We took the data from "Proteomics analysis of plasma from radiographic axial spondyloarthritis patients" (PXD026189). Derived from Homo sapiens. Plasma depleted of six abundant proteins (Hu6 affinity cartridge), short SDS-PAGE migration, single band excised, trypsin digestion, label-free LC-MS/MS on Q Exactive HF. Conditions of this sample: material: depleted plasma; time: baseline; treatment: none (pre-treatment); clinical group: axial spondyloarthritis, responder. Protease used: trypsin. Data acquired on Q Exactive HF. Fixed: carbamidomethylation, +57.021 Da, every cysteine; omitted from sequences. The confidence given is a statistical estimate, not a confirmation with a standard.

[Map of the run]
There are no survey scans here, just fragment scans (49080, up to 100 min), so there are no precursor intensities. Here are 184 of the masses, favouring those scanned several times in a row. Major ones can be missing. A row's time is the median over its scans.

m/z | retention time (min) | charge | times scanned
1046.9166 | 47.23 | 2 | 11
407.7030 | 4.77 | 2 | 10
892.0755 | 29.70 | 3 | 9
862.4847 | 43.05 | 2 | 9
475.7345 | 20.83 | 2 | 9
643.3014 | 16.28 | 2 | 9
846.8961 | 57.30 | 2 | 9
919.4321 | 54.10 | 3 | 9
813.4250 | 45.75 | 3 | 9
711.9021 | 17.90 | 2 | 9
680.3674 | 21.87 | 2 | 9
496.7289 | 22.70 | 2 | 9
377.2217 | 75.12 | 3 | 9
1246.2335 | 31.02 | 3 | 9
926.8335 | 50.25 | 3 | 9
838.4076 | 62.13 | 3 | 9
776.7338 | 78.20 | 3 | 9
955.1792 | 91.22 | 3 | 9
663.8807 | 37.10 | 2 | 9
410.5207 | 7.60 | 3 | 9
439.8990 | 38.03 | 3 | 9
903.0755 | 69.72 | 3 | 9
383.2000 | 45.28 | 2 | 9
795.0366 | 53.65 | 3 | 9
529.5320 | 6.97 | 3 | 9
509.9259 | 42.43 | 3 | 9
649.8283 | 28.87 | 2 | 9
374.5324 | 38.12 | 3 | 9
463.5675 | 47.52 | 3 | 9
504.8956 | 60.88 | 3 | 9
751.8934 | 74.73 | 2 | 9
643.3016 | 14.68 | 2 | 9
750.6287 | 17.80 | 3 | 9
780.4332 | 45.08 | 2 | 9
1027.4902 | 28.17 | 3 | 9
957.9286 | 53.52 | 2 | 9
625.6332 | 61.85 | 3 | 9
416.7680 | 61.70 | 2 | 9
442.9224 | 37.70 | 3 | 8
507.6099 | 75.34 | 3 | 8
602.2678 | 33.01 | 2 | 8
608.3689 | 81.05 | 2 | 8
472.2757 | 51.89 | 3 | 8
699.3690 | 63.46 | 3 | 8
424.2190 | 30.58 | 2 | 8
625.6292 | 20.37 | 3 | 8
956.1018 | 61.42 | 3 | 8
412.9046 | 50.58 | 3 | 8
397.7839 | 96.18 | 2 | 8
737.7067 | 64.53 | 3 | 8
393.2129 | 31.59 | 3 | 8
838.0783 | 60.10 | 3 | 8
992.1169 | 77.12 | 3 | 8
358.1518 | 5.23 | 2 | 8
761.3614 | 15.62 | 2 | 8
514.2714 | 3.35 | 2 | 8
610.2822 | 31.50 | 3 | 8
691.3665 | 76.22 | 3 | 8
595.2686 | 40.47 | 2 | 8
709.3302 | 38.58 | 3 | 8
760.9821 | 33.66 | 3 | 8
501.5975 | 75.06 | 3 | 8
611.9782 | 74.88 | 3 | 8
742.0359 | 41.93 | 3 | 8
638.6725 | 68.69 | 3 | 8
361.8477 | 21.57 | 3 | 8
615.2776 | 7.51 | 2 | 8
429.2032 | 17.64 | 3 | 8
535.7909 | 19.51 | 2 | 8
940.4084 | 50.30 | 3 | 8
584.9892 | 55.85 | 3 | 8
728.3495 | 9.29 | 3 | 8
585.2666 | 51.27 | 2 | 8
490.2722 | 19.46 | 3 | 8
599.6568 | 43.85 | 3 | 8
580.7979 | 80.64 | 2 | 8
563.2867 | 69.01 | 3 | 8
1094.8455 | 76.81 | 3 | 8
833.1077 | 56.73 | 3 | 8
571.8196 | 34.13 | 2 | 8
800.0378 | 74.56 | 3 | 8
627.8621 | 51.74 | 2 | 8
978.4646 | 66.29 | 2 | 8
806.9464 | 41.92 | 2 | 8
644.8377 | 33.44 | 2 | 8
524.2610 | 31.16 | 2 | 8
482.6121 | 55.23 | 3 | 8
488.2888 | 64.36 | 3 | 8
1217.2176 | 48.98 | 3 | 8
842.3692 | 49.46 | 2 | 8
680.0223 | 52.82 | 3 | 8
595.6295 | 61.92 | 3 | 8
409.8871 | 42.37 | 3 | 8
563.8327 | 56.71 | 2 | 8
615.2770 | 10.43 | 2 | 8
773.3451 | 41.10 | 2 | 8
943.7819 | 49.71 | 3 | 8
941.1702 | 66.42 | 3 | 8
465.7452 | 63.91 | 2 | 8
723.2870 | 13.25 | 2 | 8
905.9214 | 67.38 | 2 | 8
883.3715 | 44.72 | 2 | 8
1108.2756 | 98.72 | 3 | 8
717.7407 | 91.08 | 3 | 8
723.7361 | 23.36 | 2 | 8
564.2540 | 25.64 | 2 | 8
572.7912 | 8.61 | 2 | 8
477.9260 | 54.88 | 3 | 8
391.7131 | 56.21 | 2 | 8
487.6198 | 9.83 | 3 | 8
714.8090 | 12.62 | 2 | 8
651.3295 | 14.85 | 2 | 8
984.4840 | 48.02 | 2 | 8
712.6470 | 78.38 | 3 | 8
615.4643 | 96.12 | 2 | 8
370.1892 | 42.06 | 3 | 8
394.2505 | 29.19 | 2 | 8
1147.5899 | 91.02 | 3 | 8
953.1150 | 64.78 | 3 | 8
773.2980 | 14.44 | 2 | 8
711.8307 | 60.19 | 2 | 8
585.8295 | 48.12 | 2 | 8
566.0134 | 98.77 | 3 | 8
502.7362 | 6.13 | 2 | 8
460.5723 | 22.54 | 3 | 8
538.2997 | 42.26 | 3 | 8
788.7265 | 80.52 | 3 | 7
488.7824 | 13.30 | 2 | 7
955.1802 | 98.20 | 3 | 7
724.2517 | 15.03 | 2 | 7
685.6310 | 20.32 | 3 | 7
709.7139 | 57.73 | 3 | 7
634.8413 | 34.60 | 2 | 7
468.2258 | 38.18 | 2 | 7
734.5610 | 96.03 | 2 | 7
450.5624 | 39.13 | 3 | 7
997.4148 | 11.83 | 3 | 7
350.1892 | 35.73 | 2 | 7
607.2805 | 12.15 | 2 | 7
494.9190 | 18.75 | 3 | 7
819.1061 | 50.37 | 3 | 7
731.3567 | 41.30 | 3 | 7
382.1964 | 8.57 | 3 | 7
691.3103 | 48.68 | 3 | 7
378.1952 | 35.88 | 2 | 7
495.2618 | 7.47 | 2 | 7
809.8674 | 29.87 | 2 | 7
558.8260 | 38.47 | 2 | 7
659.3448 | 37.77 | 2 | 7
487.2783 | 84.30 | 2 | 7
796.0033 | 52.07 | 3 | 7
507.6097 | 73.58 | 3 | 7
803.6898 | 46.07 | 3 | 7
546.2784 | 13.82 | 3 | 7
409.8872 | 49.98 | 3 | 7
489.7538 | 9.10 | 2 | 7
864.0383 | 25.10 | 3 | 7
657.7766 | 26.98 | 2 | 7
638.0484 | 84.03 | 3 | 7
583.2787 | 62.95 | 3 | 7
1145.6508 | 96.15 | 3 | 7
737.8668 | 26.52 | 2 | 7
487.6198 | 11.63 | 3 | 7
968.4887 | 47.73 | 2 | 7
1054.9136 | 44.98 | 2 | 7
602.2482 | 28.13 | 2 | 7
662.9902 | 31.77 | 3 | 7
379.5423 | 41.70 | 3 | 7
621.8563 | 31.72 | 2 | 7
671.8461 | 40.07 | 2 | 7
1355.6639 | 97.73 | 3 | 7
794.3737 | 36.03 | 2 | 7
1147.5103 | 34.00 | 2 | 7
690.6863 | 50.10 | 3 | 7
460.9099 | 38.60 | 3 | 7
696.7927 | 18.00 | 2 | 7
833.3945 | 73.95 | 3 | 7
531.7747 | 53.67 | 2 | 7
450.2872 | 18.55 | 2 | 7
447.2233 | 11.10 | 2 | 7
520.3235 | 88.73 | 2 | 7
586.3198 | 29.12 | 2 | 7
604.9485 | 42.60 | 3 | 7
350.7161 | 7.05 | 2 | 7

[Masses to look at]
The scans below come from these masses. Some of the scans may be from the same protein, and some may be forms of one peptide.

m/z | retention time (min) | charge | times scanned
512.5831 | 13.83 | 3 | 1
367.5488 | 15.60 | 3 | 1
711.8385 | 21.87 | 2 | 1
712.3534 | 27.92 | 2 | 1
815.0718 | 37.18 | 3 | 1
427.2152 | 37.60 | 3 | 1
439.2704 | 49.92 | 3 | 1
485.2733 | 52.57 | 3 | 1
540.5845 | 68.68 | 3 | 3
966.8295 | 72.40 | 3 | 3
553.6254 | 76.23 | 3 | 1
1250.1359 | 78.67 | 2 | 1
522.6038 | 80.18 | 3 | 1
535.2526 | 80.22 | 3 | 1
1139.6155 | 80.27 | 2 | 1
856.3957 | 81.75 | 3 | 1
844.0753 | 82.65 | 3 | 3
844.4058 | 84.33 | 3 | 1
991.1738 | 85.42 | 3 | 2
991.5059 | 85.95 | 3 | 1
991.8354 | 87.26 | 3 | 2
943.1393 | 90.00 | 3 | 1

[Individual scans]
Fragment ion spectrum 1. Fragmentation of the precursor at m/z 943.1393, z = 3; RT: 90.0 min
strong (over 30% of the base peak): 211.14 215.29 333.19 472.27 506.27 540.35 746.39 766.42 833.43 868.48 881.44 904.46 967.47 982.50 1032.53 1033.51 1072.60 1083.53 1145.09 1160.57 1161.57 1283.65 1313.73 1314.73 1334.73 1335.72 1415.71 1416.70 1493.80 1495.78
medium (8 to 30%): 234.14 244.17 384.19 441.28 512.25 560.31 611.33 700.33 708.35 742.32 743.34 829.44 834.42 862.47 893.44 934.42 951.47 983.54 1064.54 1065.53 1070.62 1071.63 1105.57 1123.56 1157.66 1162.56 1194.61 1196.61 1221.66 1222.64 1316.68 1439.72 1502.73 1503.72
Rank 1: IDFLNNYALFLSPSAQ[+0.9840]QASWQVSAR (prob. 0.30); IDFLNNYALFLSPSAQQ[+0.9840]ASWQVSAR (prob. 0.25); IDFLN[+0.9840]NYALFLSPSAQQASWQVSAR (prob. 0.10); IDFLNN[+0.9840]YALFLSPSAQQASWQVSAR (prob. 0.05)
The fragments leave the site open.
Source protein: Apolipoprotein B-100 (APOB, P04114), if the peptide is right
Peak annotations (best match):
y_3 333.19
y_5 560.31
y_6 746.39
y_7 833.43
y_8 904.46
y_9 1032.53
y_10 1161.57
y_13 1416.70
y_14 1503.72
b_8 951.47
b_9 1064.54
b_6-NH3 700.33
b_8-NH3 934.42

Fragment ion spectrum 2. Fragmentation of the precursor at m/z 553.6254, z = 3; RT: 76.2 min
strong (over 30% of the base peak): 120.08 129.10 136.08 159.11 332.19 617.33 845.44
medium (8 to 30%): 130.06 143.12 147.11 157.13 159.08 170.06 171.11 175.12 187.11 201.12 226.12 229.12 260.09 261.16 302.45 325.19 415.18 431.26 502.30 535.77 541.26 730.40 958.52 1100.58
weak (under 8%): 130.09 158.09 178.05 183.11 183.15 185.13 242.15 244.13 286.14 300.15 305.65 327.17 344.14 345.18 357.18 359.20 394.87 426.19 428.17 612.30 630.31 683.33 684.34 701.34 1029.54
Rank 1: SVSDGIAALDLN[+0.9840]AVANK (prob. 0.99)
Source protein: Apolipoprotein B-100 (APOB, P04114)
Peak annotations:
y_1 147.11
y_2 261.16
y_3 332.19
y_4 431.26
y_5 502.30
y_6 617.33
y_7 730.40
y_8 845.44
y_9 958.52
y_10 1029.54
y_11 1100.58
b_2 187.11
b_7 630.31
b_8 701.34
y_1-H2O 129.10
y_1-NH3 130.09
y_2-NH3 244.13
b_5-H2O 428.17
b_6-H2O 541.26
b_7-H2O 612.30
b_8-H2O 683.33
a_2 159.11
internal-GI-CO 143.12
internal-IA-CO 157.13
internal-GI 171.11
internal-IA 185.13
internal-LD-CO 201.12
internal-LD 229.12
internal-GIA 242.15
internal-SDG 260.09
internal-DGI 286.14
internal-ALD 300.15
internal-DLN[+0.9840] 344.14
internal-DGIA 357.18
internal-DLN[+0.9840]A 415.18

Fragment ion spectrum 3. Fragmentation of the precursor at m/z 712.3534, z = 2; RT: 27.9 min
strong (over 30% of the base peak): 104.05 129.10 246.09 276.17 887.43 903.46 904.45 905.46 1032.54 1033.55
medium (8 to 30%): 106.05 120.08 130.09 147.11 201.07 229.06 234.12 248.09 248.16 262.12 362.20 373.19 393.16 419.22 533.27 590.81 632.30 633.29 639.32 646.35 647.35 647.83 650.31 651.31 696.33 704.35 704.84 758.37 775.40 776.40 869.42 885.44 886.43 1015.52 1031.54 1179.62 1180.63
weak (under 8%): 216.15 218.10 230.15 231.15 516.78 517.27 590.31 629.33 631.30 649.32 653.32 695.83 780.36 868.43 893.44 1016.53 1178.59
Rank 1: MNFKQELNGNTK (prob. 0.99)
Source protein: Apolipoprotein B-100 (APOB, P04114)
Peak annotations:
y_1 147.11
y_2 248.16
y_3 362.20
y_4 419.22
y_5 533.27
y_6 646.35
y_7 775.40
y_8 903.46
y_9 1031.54
b_2 246.09
b_3 393.16
b_5 649.32
y_1-H2O 129.10
y_1-NH3 130.09
y_2-H2O 230.15
y_7-NH3 758.37
y_8-H2O 885.44
y_8-NH3 886.43
b_2-NH3 229.06
b_5-H2O 631.30
a_2 218.10
imm(M) 104.05
imm(F) 120.08

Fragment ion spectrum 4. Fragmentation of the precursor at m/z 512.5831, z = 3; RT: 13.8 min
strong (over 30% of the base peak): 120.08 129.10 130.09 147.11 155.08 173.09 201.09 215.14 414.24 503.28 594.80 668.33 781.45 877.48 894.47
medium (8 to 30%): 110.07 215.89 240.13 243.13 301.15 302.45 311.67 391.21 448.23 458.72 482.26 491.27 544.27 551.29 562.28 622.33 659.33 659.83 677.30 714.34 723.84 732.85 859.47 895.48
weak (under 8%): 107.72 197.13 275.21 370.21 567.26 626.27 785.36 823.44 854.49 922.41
Rank 1: AEFTGRHDAHLN[-17.0265]GK (prob. 0.75)
Source protein: Apolipoprotein B-100 (APOB, P04114), if the peptide is right
Peak annotations:
y_1 147.11
y_3 301.15
y_4 414.24
y_5 551.29
y_6 622.33
y_6++ 311.67
y_10++ 544.27
y_11++ 594.80
y_12++ 668.33
y_13++ 732.85
b_2 201.09
y_1-H2O 129.10
y_1-NH3 130.09
y_12-H2O++ 659.33
y_13-H2O++ 723.84
a_2 173.09
imm(H) 110.07
imm(F) 120.08

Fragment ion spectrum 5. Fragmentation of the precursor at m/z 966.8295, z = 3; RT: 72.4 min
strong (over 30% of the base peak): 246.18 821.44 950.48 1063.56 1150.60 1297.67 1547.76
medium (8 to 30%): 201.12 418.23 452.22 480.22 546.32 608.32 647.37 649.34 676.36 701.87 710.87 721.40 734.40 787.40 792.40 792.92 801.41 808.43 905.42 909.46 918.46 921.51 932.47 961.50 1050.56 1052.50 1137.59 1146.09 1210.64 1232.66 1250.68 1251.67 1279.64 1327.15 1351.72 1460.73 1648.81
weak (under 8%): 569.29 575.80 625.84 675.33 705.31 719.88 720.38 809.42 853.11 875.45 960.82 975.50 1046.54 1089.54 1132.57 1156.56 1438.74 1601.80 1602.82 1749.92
Rank 1: GAVDHKLSLESLTSYFSIESSTKGDVK (prob. 0.99)
Source protein: Apolipoprotein B-100 (APOB, P04114)
Peak annotations:
y_2 246.18
y_4 418.23
y_5 546.32
y_6 647.37
y_7 734.40
y_8 821.44
y_9 950.48
y_10 1063.56
y_11 1150.60
y_11++ 575.80
y_12 1297.67
y_12++ 649.34
y_13 1460.73
y_14 1547.76
y_15 1648.81
y_20++ 1089.54
y_21++ 1146.09
b_5 480.22
b_6 608.32
b_7 721.40
b_8 808.43
b_9 921.51
b_10 1050.56
b_11 1137.59
b_11++ 569.29
b_12 1250.68
b_12++ 625.84
b_13 1351.72
b_13++ 676.36
b_14 1438.74
b_14++ 719.88
b_15 1601.80
b_15++ 801.41
b_17++ 918.46
b_25++ 1327.15
y_9-H2O 932.47
y_10-NH3 1046.54
y_11-H2O 1132.57
y_12-H2O 1279.64
b_12-H2O 1232.66
b_14-H2O++ 710.87
b_15-H2O++ 792.40
b_17-H2O++ 909.46
a_5 452.22
precursor-H2O+++ 960.82
internal-LS 201.12
b_14++ M+1 720.38

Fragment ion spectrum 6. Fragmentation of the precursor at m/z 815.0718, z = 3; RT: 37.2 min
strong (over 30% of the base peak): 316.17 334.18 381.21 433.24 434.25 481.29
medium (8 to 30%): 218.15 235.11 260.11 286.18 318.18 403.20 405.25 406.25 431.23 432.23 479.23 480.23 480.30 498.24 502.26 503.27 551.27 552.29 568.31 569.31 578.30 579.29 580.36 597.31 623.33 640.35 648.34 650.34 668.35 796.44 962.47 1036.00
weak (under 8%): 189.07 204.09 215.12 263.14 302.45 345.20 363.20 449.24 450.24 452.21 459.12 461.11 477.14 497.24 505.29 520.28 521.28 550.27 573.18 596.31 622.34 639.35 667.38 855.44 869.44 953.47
Rank 1: GMALFGEGKAEFTGRHDAHLNGK (prob. 0.90)
Source protein: Apolipoprotein B-100 (APOB, P04114)
Peak annotations:
y_3 318.18
y_6 639.35
y_16++ 869.44
y_19++ 1036.00
b_2 189.07
b_3 260.11
b_10 962.47
y_6-NH3 622.34
y_18-H2O++ 953.47

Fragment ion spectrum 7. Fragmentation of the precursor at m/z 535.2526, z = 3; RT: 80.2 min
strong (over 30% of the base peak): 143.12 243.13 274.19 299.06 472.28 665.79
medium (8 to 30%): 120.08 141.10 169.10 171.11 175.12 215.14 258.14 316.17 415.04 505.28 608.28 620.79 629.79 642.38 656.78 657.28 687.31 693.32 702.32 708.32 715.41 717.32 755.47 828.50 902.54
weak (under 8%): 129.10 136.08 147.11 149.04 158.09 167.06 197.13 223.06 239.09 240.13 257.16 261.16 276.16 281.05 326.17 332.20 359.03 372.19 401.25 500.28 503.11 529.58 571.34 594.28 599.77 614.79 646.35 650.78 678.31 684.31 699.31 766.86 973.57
Rank 1: AVSMPSFSILGSDVR with a calcium ion in place of two protons (+37.947 Da); the site is not settled (prob. 0.90)
Source protein: Apolipoprotein B-100 (APOB, P04114)
Peak annotations:
y_1 175.12
y_2 274.19
y_6 684.31
y_11++ 608.28
y_13++ 717.32
y_14++ 766.86
b_2 171.11
b_3 258.14
y_1-NH3 158.09
y_2-NH3 257.16
y_11-NH3++ 599.77
y_13-H2O++ 708.32
b_3-H2O 240.13
b_7-H2O 702.32
a_2 143.12
precursor-NH3+++ 529.58
imm(F) 120.08

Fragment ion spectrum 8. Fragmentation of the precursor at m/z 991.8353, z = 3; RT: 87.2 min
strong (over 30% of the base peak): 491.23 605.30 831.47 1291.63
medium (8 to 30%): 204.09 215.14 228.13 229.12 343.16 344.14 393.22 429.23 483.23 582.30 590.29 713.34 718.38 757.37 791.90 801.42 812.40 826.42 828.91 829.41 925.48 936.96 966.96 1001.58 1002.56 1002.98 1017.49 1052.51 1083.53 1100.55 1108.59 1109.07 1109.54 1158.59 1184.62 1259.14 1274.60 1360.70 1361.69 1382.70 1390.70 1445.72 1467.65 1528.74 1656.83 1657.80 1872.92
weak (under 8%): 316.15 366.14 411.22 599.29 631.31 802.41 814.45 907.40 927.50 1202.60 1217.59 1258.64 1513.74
Rank 1: LN[+0.9840]DLNSVLVMPTFHVPFTDLQVPSCK via the M+1 peak (prob. 0.90)
Source protein: Apolipoprotein B-100 (APOB, P04114)
Peak annotations:
y_4 491.23
y_5 590.29
y_11 1291.63
y_12 1390.70
y_16 1872.92
y_16++ 936.96
y_19++ 1108.59
y_22++ 1258.64
b_2 229.12
b_3 344.14
b_7 757.37
b_10 1100.55
b_13 1445.72
b_14++ 791.90
y_11-NH3 1274.60
y_14-H2O 1656.83
y_14-NH3 1657.80
y_14-H2O++ 828.91
y_14-NH3++ 829.41
b_10-NH3 1083.53
a_3 316.15
internal-LN 228.13
internal-DLN 343.16
internal-PTFHV 582.30
y_22++ M+1 1259.14

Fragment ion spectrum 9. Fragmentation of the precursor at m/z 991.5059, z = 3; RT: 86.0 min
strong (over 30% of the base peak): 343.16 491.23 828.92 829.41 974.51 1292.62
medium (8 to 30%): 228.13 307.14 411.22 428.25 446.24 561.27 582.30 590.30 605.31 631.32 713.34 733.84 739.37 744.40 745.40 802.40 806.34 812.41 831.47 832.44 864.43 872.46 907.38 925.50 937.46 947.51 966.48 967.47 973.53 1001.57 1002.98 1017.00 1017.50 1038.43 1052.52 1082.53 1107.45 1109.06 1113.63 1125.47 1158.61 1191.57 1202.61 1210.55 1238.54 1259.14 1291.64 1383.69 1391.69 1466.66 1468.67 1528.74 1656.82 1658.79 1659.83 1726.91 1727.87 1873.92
Rank 1: LNDLNSVLVMPTFHVPFTDLQ[+0.9840]VPSCK (prob. 0.95)
Source protein: Apolipoprotein B-100 (APOB, P04114)
Peak annotations:
y_2 307.14
y_4 491.23
y_5 590.30
y_11 1292.62
y_12 1391.69
y_13 1528.74
y_16 1873.92
y_16++ 937.46
y_17++ 1002.98
y_18++ 1052.52
y_19++ 1109.06
y_20++ 1158.61
y_22++ 1259.14
b_2 228.13
b_3 343.16
y_14-NH3 1658.79
y_14-H2O++ 829.41
b_7-NH3 739.37
internal-PTFHV 582.30

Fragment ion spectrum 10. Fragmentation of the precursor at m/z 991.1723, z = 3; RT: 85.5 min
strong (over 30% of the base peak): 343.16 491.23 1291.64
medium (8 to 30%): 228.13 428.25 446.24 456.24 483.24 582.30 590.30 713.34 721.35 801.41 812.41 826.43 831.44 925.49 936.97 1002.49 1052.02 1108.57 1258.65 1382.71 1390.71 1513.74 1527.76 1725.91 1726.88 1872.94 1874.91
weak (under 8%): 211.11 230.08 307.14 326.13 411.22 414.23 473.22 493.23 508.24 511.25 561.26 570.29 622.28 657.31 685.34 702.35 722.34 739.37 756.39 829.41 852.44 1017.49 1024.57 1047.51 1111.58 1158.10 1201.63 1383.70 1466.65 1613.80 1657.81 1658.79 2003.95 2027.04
Relative to scan 9, this peptide measures about 1.00 Da lighter. The peaks in common include scan 9's b_2, b_3, y_2, y_4 and y_5. Moved by the same mass, divided by the ion's charge: scan 9's y_11 to 1291.64, y_12 to 1390.71, y_13 to 1527.76, y_16 to 1872.94, y_16++ to 936.97.
Rank 1: LNDLNSVLVMPTFHVPFTDLQVPSCK (prob. 0.99)
Source protein: Apolipoprotein B-100 (APOB, P04114)
Peak annotations:
y_2 307.14
y_4 491.23
y_5 590.30
y_7 831.44
y_9 1047.51
y_11 1291.64
y_12 1390.71
y_13 1527.76
y_16 1872.94
y_16++ 936.97
y_17++ 1002.49
y_18++ 1052.02
y_19++ 1108.57
y_20++ 1158.10
y_22++ 1258.65
b_2 228.13
b_3 343.16
b_4 456.24
b_5 570.29
b_6 657.31
b_7 756.39
y_4-H2O 473.22
y_14-NH3 1657.81
y_14-NH3++ 829.41
b_2-NH3 211.11
b_3-NH3 326.13
b_7-NH3 739.37
b_8-NH3 852.44
a_4 428.25
internal-ND 230.08
internal-LNSV 414.23
internal-PTFH 483.24
internal-PTFHV 582.30
internal-PFTDLQ 702.35

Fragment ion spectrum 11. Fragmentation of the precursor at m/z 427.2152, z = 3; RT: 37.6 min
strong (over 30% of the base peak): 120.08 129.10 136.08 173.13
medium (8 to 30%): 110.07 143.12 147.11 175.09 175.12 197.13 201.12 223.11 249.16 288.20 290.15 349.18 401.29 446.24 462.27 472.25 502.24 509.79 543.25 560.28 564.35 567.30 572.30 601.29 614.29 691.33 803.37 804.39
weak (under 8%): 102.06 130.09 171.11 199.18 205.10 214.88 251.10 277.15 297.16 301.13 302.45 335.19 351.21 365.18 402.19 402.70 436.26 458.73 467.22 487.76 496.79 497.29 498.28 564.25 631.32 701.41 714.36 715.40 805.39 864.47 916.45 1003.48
Rank 1: IYSLW[+15.9949]EHSTK (prob. 0.90)
Source protein: Apolipoprotein B-100 (APOB, P04114)
Peak annotations:
y_1 147.11
y_3 335.19
y_4 472.25
y_5 601.29
y_6 803.37
y_6++ 402.19
y_7 916.45
y_7++ 458.73
y_8 1003.48
y_8++ 502.24
b_2 277.15
y_1-H2O 129.10
y_1-NH3 130.09
a_2 249.16
imm(E) 102.06
imm(H) 110.07
imm(Y) 136.08

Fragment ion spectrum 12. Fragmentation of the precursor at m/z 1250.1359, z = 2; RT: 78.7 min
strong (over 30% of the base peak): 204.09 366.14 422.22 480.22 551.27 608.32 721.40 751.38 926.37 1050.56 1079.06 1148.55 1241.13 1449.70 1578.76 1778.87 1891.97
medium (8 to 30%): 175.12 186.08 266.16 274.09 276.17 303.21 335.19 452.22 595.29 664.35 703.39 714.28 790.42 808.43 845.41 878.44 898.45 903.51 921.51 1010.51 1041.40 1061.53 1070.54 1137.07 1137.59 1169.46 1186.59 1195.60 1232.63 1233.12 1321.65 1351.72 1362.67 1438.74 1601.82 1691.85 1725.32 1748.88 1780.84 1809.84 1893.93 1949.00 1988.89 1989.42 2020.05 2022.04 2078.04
Against scan 5, this peptide measures about 399.21 Da lighter. The peaks in common include scan 5's b_7, b_8, b_9, b_10, b_11, b_13, b_14 and b_15. Moved by the same mass: scan 5's y_7 to 335.19 (y_3 here), y_8 to 422.22 (y_4 here), y_9 to 551.27 (y_5 here), y_10 to 664.35 (y_6 here), y_11 to 751.38 (y_7 here).
Rank 1: GAVDHKLSLESLTSYFSIESSTK (prob. 0.99)
Source protein: Apolipoprotein B-100 (APOB, P04114)
Peak annotations:
y_3 335.19
y_4 422.22
y_5 551.27
y_6 664.35
y_7 751.38
y_8 898.45
y_9 1061.53
y_10 1148.55
y_12 1362.67
y_13 1449.70
y_14 1578.76
y_15 1691.85
y_16 1778.87
y_17 1891.97
y_18 2020.05
y_18++ 1010.51
y_19++ 1079.06
b_5 480.22
b_6 608.32
b_7 721.40
b_8 808.43
b_9 921.51
b_10 1050.56
b_11 1137.59
b_13 1351.72
b_14 1438.74
b_15 1601.82
b_16 1748.88
b_18 1949.00
b_19 2078.04
y_19-NH3++ 1070.54
b_7-H2O 703.39
b_8-H2O 790.42
b_9-H2O 903.51
a_5 452.22
precursor-H2O++ 1241.13
internal-HK 266.16

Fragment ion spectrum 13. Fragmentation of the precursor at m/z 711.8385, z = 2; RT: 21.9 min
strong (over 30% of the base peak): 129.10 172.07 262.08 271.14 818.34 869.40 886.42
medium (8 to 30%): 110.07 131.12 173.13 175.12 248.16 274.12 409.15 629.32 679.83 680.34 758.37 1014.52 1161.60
Rank 1: M[+15.9949]NFKQELN[-17.0265]GNTK (prob. 0.35); M[+15.9949]NFKQELNGN[-17.0265]TK (prob. 0.35)
The fragments leave the site open.
Source protein: Apolipoprotein B-100 (APOB, P04114), if the peptide is right
Peak annotations (best match):
y_2 248.16
y_6 629.32
y_7 758.37
y_8 886.42
y_9 1014.52
b_2 262.08
b_3 409.15
y_1-H2O 129.10
y_8-NH3 869.40
internal-GN 172.07

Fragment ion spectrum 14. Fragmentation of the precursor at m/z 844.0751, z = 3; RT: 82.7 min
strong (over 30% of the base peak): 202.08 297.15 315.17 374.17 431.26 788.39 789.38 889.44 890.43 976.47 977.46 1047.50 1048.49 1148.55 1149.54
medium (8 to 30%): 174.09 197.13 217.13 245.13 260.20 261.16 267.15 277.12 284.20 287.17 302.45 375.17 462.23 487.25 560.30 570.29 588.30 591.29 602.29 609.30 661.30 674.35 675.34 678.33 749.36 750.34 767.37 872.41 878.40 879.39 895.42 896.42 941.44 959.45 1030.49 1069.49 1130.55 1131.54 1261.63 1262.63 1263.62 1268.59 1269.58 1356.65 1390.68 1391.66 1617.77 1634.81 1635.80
Rank 1: NSLFFSAQ[+0.9840]PFEITASTNNEGNLK (prob. 0.95)
Source protein: Apolipoprotein B-100 (APOB, P04114)
Peak annotations:
y_2 260.20
y_4 431.26
y_5 560.30
y_6 674.35
y_7 788.39
y_8 889.44
y_9 976.47
y_10 1047.50
y_11 1148.55
y_12 1261.63
y_13 1390.68
y_15 1634.81
b_2 202.08
b_3 315.17
b_4 462.23
b_5 609.30
b_7 767.37
b_8 896.42
b_11 1269.58
y_8-NH3 872.41
y_9-NH3 959.45
y_10-NH3 1030.49
y_11-H2O 1130.55
y_11-NH3 1131.54
y_15-NH3 1617.77
b_3-H2O 297.15
b_5-H2O 591.29
b_6-H2O 678.33
b_7-H2O 749.36
b_7-NH3 750.34
b_8-H2O 878.40
b_8-NH3 879.39
a_2 174.09
a_3 287.17
internal-PF-CO 217.13
internal-PF 245.13
internal-LF 261.16
internal-FE 277.12
internal-Q[+0.9840]PF 374.17
internal-PFEI 487.25
internal-PFEIT 588.30
y_12 M+1 1262.63

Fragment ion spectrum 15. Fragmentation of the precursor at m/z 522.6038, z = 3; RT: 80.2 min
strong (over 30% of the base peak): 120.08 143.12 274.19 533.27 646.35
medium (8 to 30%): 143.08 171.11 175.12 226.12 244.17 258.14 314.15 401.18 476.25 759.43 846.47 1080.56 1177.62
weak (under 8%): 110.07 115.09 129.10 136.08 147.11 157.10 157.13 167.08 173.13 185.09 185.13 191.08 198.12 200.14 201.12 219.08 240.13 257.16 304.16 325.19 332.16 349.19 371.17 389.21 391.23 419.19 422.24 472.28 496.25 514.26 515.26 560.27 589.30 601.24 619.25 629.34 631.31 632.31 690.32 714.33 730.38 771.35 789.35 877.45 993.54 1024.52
Compared with scan 7, the neutral mass is about 37.95 Da lighter. Recurring here: scan 7's b_2, b_3, y_1 and y_2. Moved by the same mass: scan 7's y_6 to 646.35.
Rank 1: AVSMPSFSILGSDVR (prob. 0.99)
Source protein: Apolipoprotein B-100 (APOB, P04114)
Peak annotations:
y_1 175.12
y_2 274.19
y_3 389.21
y_4 476.25
y_5 533.27
y_6 646.35
y_7 759.43
y_8 846.47
y_9 993.54
y_10 1080.56
y_11 1177.62
b_2 171.11
b_3 258.14
y_2-NH3 257.16
b_3-H2O 240.13
b_4-H2O 371.17
b_8-H2O 789.35
a_2 143.12
internal-PS-CO 157.10
internal-PS-H2O 167.08
internal-SI-CO 173.13
internal-PS 185.09
internal-SM-CO 191.08
internal-SI 201.12
internal-SM 219.08
internal-PSF-H2O 314.15
internal-PSF 332.16
internal-PSFS 419.19
imm(F) 120.08

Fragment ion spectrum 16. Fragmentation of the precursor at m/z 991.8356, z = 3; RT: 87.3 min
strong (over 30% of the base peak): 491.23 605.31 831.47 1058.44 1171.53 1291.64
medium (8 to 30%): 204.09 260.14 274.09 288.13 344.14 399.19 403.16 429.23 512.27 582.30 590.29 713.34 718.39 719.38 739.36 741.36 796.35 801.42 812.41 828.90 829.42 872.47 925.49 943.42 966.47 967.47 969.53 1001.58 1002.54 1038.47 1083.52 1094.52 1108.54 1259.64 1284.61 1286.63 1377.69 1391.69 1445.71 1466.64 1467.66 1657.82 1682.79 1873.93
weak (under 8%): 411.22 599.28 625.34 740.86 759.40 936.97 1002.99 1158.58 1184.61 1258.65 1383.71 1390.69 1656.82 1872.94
Rank 1: LNDLN[+0.9840]SVLVMPTFHVPFTDLQVPSCK via the M+1 peak (prob. 0.65)
Source protein: Apolipoprotein B-100 (APOB, P04114), if the peptide is right
Peak annotations:
y_4 491.23
y_5 590.29
y_11 1291.64
y_12 1390.69
y_16 1872.94
y_16++ 936.97
y_19++ 1108.54
b_9 969.53
b_13 1445.71
y_14-H2O 1656.82
y_14-NH3 1657.82
y_14-H2O++ 828.90
y_14-NH3++ 829.42
b_7-H2O 739.36
b_10-NH3 1083.52
internal-DLN[+0.9840] 344.14
internal-PTFHV 582.30
y_12 M+1 1391.69
y_16 M+1 1873.93

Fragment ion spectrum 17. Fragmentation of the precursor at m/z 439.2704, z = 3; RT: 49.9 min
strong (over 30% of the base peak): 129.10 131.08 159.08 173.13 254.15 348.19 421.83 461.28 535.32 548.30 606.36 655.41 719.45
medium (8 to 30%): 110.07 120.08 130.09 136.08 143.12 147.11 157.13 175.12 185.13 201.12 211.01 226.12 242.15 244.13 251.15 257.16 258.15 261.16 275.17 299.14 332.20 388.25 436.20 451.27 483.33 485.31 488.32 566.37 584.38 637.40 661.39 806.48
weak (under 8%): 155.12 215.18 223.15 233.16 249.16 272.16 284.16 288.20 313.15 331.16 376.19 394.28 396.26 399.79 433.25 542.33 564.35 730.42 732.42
Rank 1: GLKLATALSLSNK (prob. 0.99)
Source protein: Apolipoprotein B-100 (APOB, P04114)
Peak annotations:
y_1 147.11
y_2 261.16
y_2++ 131.08
y_3 348.19
y_4 461.28
y_5 548.30
y_6 661.39
y_7 732.42
b_5 483.33
b_6 584.38
b_7 655.41
y_1-H2O 129.10
y_1-NH3 130.09
y_2-NH3 244.13
y_3-NH3 331.16
y_11-H2O++ 564.35
b_4-H2O 394.28
b_5-H2O++ 233.16
b_6-H2O 566.37
b_7-H2O 637.40
a_2 143.12
internal-ALS-H2O 254.15
internal-ALS 272.16

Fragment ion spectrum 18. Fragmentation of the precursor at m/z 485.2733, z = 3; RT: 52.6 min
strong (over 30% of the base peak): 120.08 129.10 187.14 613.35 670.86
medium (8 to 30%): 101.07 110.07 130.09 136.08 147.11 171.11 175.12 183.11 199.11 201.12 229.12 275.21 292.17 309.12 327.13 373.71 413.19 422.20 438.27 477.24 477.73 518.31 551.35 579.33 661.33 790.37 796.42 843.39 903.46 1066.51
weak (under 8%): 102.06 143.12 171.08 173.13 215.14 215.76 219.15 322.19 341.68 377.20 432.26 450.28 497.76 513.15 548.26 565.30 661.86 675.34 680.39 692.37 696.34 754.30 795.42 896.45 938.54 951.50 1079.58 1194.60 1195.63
Rank 1: LDFREIQ[+0.9840]IYKK (prob. 0.99)
Source protein: Apolipoprotein B-100 (APOB, P04114)
Peak annotations:
y_1 147.11
y_2 275.21
y_3 438.27
y_4 551.35
y_5 680.39
y_9++ 613.35
y_10++ 670.86
b_2 229.12
b_5 661.33
b_7 903.46
y_1-H2O 129.10
y_1-NH3 130.09
y_10-H2O++ 661.86
a_2 201.12
imm(E) 102.06
imm(F) 120.08
imm(Y) 136.08

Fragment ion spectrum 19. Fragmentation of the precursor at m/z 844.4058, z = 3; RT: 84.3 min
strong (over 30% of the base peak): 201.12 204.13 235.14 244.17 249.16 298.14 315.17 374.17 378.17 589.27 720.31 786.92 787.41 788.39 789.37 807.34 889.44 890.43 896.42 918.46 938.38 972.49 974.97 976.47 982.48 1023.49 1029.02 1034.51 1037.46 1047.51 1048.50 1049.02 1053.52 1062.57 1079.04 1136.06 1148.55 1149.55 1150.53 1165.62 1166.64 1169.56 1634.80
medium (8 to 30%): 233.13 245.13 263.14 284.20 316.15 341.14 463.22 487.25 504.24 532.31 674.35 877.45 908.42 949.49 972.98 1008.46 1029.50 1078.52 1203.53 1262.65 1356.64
Rank 1: N[+0.9840]SLFFSAQPFEITASTNNEGNLK via the M+1 peak (prob. 0.90)
Source protein: Apolipoprotein B-100 (APOB, P04114)
Peak annotations:
y_6 674.35
y_7 788.39
y_8 889.44
y_9 976.47
y_10 1047.51
y_11 1148.55
y_15 1634.80
y_19++ 1034.51
b_3 316.15
b_4 463.22
b_8 896.42
y_10-H2O 1029.50
b_3-H2O 298.14
internal-PFE 374.17
internal-PFEI 487.25
y_11 M+1 1149.55

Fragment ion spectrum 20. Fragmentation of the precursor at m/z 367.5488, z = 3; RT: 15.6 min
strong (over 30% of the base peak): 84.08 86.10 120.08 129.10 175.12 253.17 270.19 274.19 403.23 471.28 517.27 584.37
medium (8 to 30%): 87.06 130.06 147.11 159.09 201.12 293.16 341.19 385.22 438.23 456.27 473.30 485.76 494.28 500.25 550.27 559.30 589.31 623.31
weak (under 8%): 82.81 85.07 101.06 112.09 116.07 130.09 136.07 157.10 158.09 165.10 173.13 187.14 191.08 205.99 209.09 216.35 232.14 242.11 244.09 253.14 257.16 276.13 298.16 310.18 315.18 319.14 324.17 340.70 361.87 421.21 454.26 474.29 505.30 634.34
Rank 1: IRWKNEVR (prob. 0.99)
Source protein: Apolipoprotein B-100 (APOB, P04114)
Peak annotations:
y_1 175.12
y_2 274.19
y_3 403.23
y_4 517.27
y_7++ 494.28
b_2 270.19
b_3 456.27
b_4 584.37
y_1-NH3 158.09
y_2-NH3 257.16
y_3-H2O 385.22
y_4-NH3 500.25
y_7-NH3++ 485.76
b_2-NH3 253.17
b_5-H2O++ 340.70
b_5-NH3++ 341.19
precursor-NH3+++ 361.87
internal-NE 244.09
internal-WK 315.18
internal-RWK 471.28
imm(K-NH3) 84.08
imm(L/I) 86.10
imm(N) 87.06
imm(R-NH3) 112.09
imm(W) 159.09

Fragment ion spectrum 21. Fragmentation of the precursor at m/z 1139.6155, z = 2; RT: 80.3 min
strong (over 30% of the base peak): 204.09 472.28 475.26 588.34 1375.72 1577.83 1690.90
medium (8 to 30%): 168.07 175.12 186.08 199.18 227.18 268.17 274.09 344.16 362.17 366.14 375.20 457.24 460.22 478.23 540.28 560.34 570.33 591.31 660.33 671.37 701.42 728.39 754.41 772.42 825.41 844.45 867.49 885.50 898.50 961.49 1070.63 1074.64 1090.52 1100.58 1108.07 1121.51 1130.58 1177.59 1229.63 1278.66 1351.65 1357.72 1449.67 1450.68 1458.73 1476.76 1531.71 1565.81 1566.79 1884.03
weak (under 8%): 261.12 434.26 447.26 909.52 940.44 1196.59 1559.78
Rank 1: LPYTIITTPPLKDFSLW[+15.9949]EK (prob. 0.65)
Source protein: Apolipoprotein B-100 (APOB, P04114), if the peptide is right
Peak annotations:
y_3 478.23
y_4 591.31
y_6 825.41
y_7 940.44
y_10 1278.66
y_11 1375.72
y_12 1476.76
y_13 1577.83
y_14 1690.90
b_4 475.26
b_5 588.34
b_6 701.42
b_15++ 844.45
y_3-H2O 460.22
y_5-H2O 660.33
y_11-H2O 1357.72
y_12-H2O 1458.73
y_13-H2O 1559.78
b_4-H2O 457.24
b_5-H2O 570.33
b_8-H2O 885.50
a_4 447.26
a_5 560.34
internal-II-CO 199.18
internal-II 227.18
internal-PY 261.12
internal-PYT-H2O 344.16
internal-PYT 362.17

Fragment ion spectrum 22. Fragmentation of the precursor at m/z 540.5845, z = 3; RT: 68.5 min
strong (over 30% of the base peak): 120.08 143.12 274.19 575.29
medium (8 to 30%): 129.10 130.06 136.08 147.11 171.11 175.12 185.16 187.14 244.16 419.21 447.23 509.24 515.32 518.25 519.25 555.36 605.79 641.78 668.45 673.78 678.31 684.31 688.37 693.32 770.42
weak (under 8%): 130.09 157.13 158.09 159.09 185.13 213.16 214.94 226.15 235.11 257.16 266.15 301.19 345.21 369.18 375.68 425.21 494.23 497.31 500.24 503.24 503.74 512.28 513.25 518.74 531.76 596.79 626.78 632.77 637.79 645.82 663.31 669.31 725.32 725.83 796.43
Rank 1: none found

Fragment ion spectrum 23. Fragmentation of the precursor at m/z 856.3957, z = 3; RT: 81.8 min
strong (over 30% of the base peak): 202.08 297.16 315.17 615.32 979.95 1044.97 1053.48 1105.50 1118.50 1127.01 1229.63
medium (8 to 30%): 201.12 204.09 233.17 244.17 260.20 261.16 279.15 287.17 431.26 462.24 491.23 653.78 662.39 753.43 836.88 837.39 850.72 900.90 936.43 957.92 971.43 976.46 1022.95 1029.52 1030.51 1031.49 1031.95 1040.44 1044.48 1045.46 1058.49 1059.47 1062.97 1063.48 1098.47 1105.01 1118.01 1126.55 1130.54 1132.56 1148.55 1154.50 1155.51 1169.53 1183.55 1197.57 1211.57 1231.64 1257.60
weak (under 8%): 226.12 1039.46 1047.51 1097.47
Relative to scan 14, the neutral mass is about 36.96 Da heavier. Shared peaks include scan 14's b_2, b_3, b_4, y_2, y_4, y_9, y_10 and y_11.
Rank 1: NSLFFSAQPFEITASTNNEGNLK and a calcium ion in place of two protons (+37.947 Da), position not fixed by the fragments (prob. 0.90)
Source protein: Apolipoprotein B-100 (APOB, P04114)
Peak annotations:
y_2 260.20
y_4 431.26
y_9 976.46
y_10 1047.51
y_11 1148.55
y_15++ 836.88
y_16++ 900.90
y_17++ 936.43
y_18++ 979.95
y_19++ 1053.48
y_20++ 1127.01
y_21++ 1183.55
b_2 202.08
b_3 315.17
b_4 462.24
y_10-H2O 1029.52
y_11-H2O 1130.54
y_18-NH3++ 971.43
y_19-H2O++ 1044.48
y_19-NH3++ 1044.97
y_20-H2O++ 1118.01
y_20-NH3++ 1118.50
b_3-H2O 297.16
a_3 287.17
precursor-NH3+++ 850.72
internal-SL 201.12
internal-QP 226.12
internal-LF-CO 233.17
internal-LF 261.16

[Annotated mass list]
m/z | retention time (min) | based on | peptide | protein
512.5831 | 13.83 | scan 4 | AEFTGRHDAHLN[-17.0265]GK (uncertain) | APOB, if the peptide is right
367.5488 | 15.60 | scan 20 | IRWKNEVR | APOB
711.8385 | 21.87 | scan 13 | M[+15.9949]NFKQELN[-17.0265]GNTK (only a guess) | APOB, if the peptide is right
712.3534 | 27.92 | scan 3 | MNFKQELNGNTK | APOB
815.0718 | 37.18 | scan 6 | GMALFGEGKAEFTGRHDAHLNGK | APOB
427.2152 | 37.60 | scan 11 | IYSLW[+15.9949]EHSTK | APOB
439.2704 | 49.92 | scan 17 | GLKLATALSLSNK | APOB
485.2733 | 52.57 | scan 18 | LDFREIQ[+0.9840]IYKK | APOB
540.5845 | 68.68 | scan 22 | unknown | -
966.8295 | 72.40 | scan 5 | GAVDHKLSLESLTSYFSIESSTKGDVK | APOB
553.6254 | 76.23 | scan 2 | SVSDGIAALDLN[+0.9840]AVANK | APOB
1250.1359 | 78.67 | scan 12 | GAVDHKLSLESLTSYFSIESSTK | APOB
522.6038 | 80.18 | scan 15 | AVSMPSFSILGSDVR | APOB
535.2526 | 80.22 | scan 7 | AVSMPSFSILGSDVR, carrying a calcium ion in place of two protons (+37.947 Da) at an undetermined site | APOB
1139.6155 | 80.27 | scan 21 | LPYTIITTPPLKDFSLW[+15.9949]EK (uncertain) | APOB, if the peptide is right
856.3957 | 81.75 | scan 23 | NSLFFSAQPFEITASTNNEGNLK and a calcium ion in place of two protons (+37.947 Da), position not fixed by the fragments | APOB
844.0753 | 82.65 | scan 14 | NSLFFSAQ[+0.9840]PFEITASTNNEGNLK | APOB
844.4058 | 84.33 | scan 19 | N[+0.9840]SLFFSAQPFEITASTNNEGNLK via the M+1 peak | APOB
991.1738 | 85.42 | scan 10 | LNDLNSVLVMPTFHVPFTDLQVPSCK | APOB
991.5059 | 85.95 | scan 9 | LNDLNSVLVMPTFHVPFTDLQ[+0.9840]VPSCK | APOB
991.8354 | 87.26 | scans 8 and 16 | LN[+0.9840]DLNSVLVMPTFHVPFTDLQVPSCK via the M+1 peak | APOB
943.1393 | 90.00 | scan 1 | IDFLNNYALFLSPSAQ[+0.9840]QASWQVSAR (only a guess) | APOB, if the peptide is right

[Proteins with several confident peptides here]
- Scans 2, 3, 5, 6, 7, 8, 9, 10, 11, 12, 14, 15, 17, 18, 19, 20 and 23: 12 peptides of Apolipoprotein B-100 (APOB, P04114). These scans cover residues 3006-3028, 3035-3057, 3277-3291, 3392-3404, 3438-3449, 3475-3501, 3559-3568, 3631-3638, 3737-3773 and 3830-3846 of its 4563 residues. Scans 1, 4, 13, 16 and 21 may belong here too.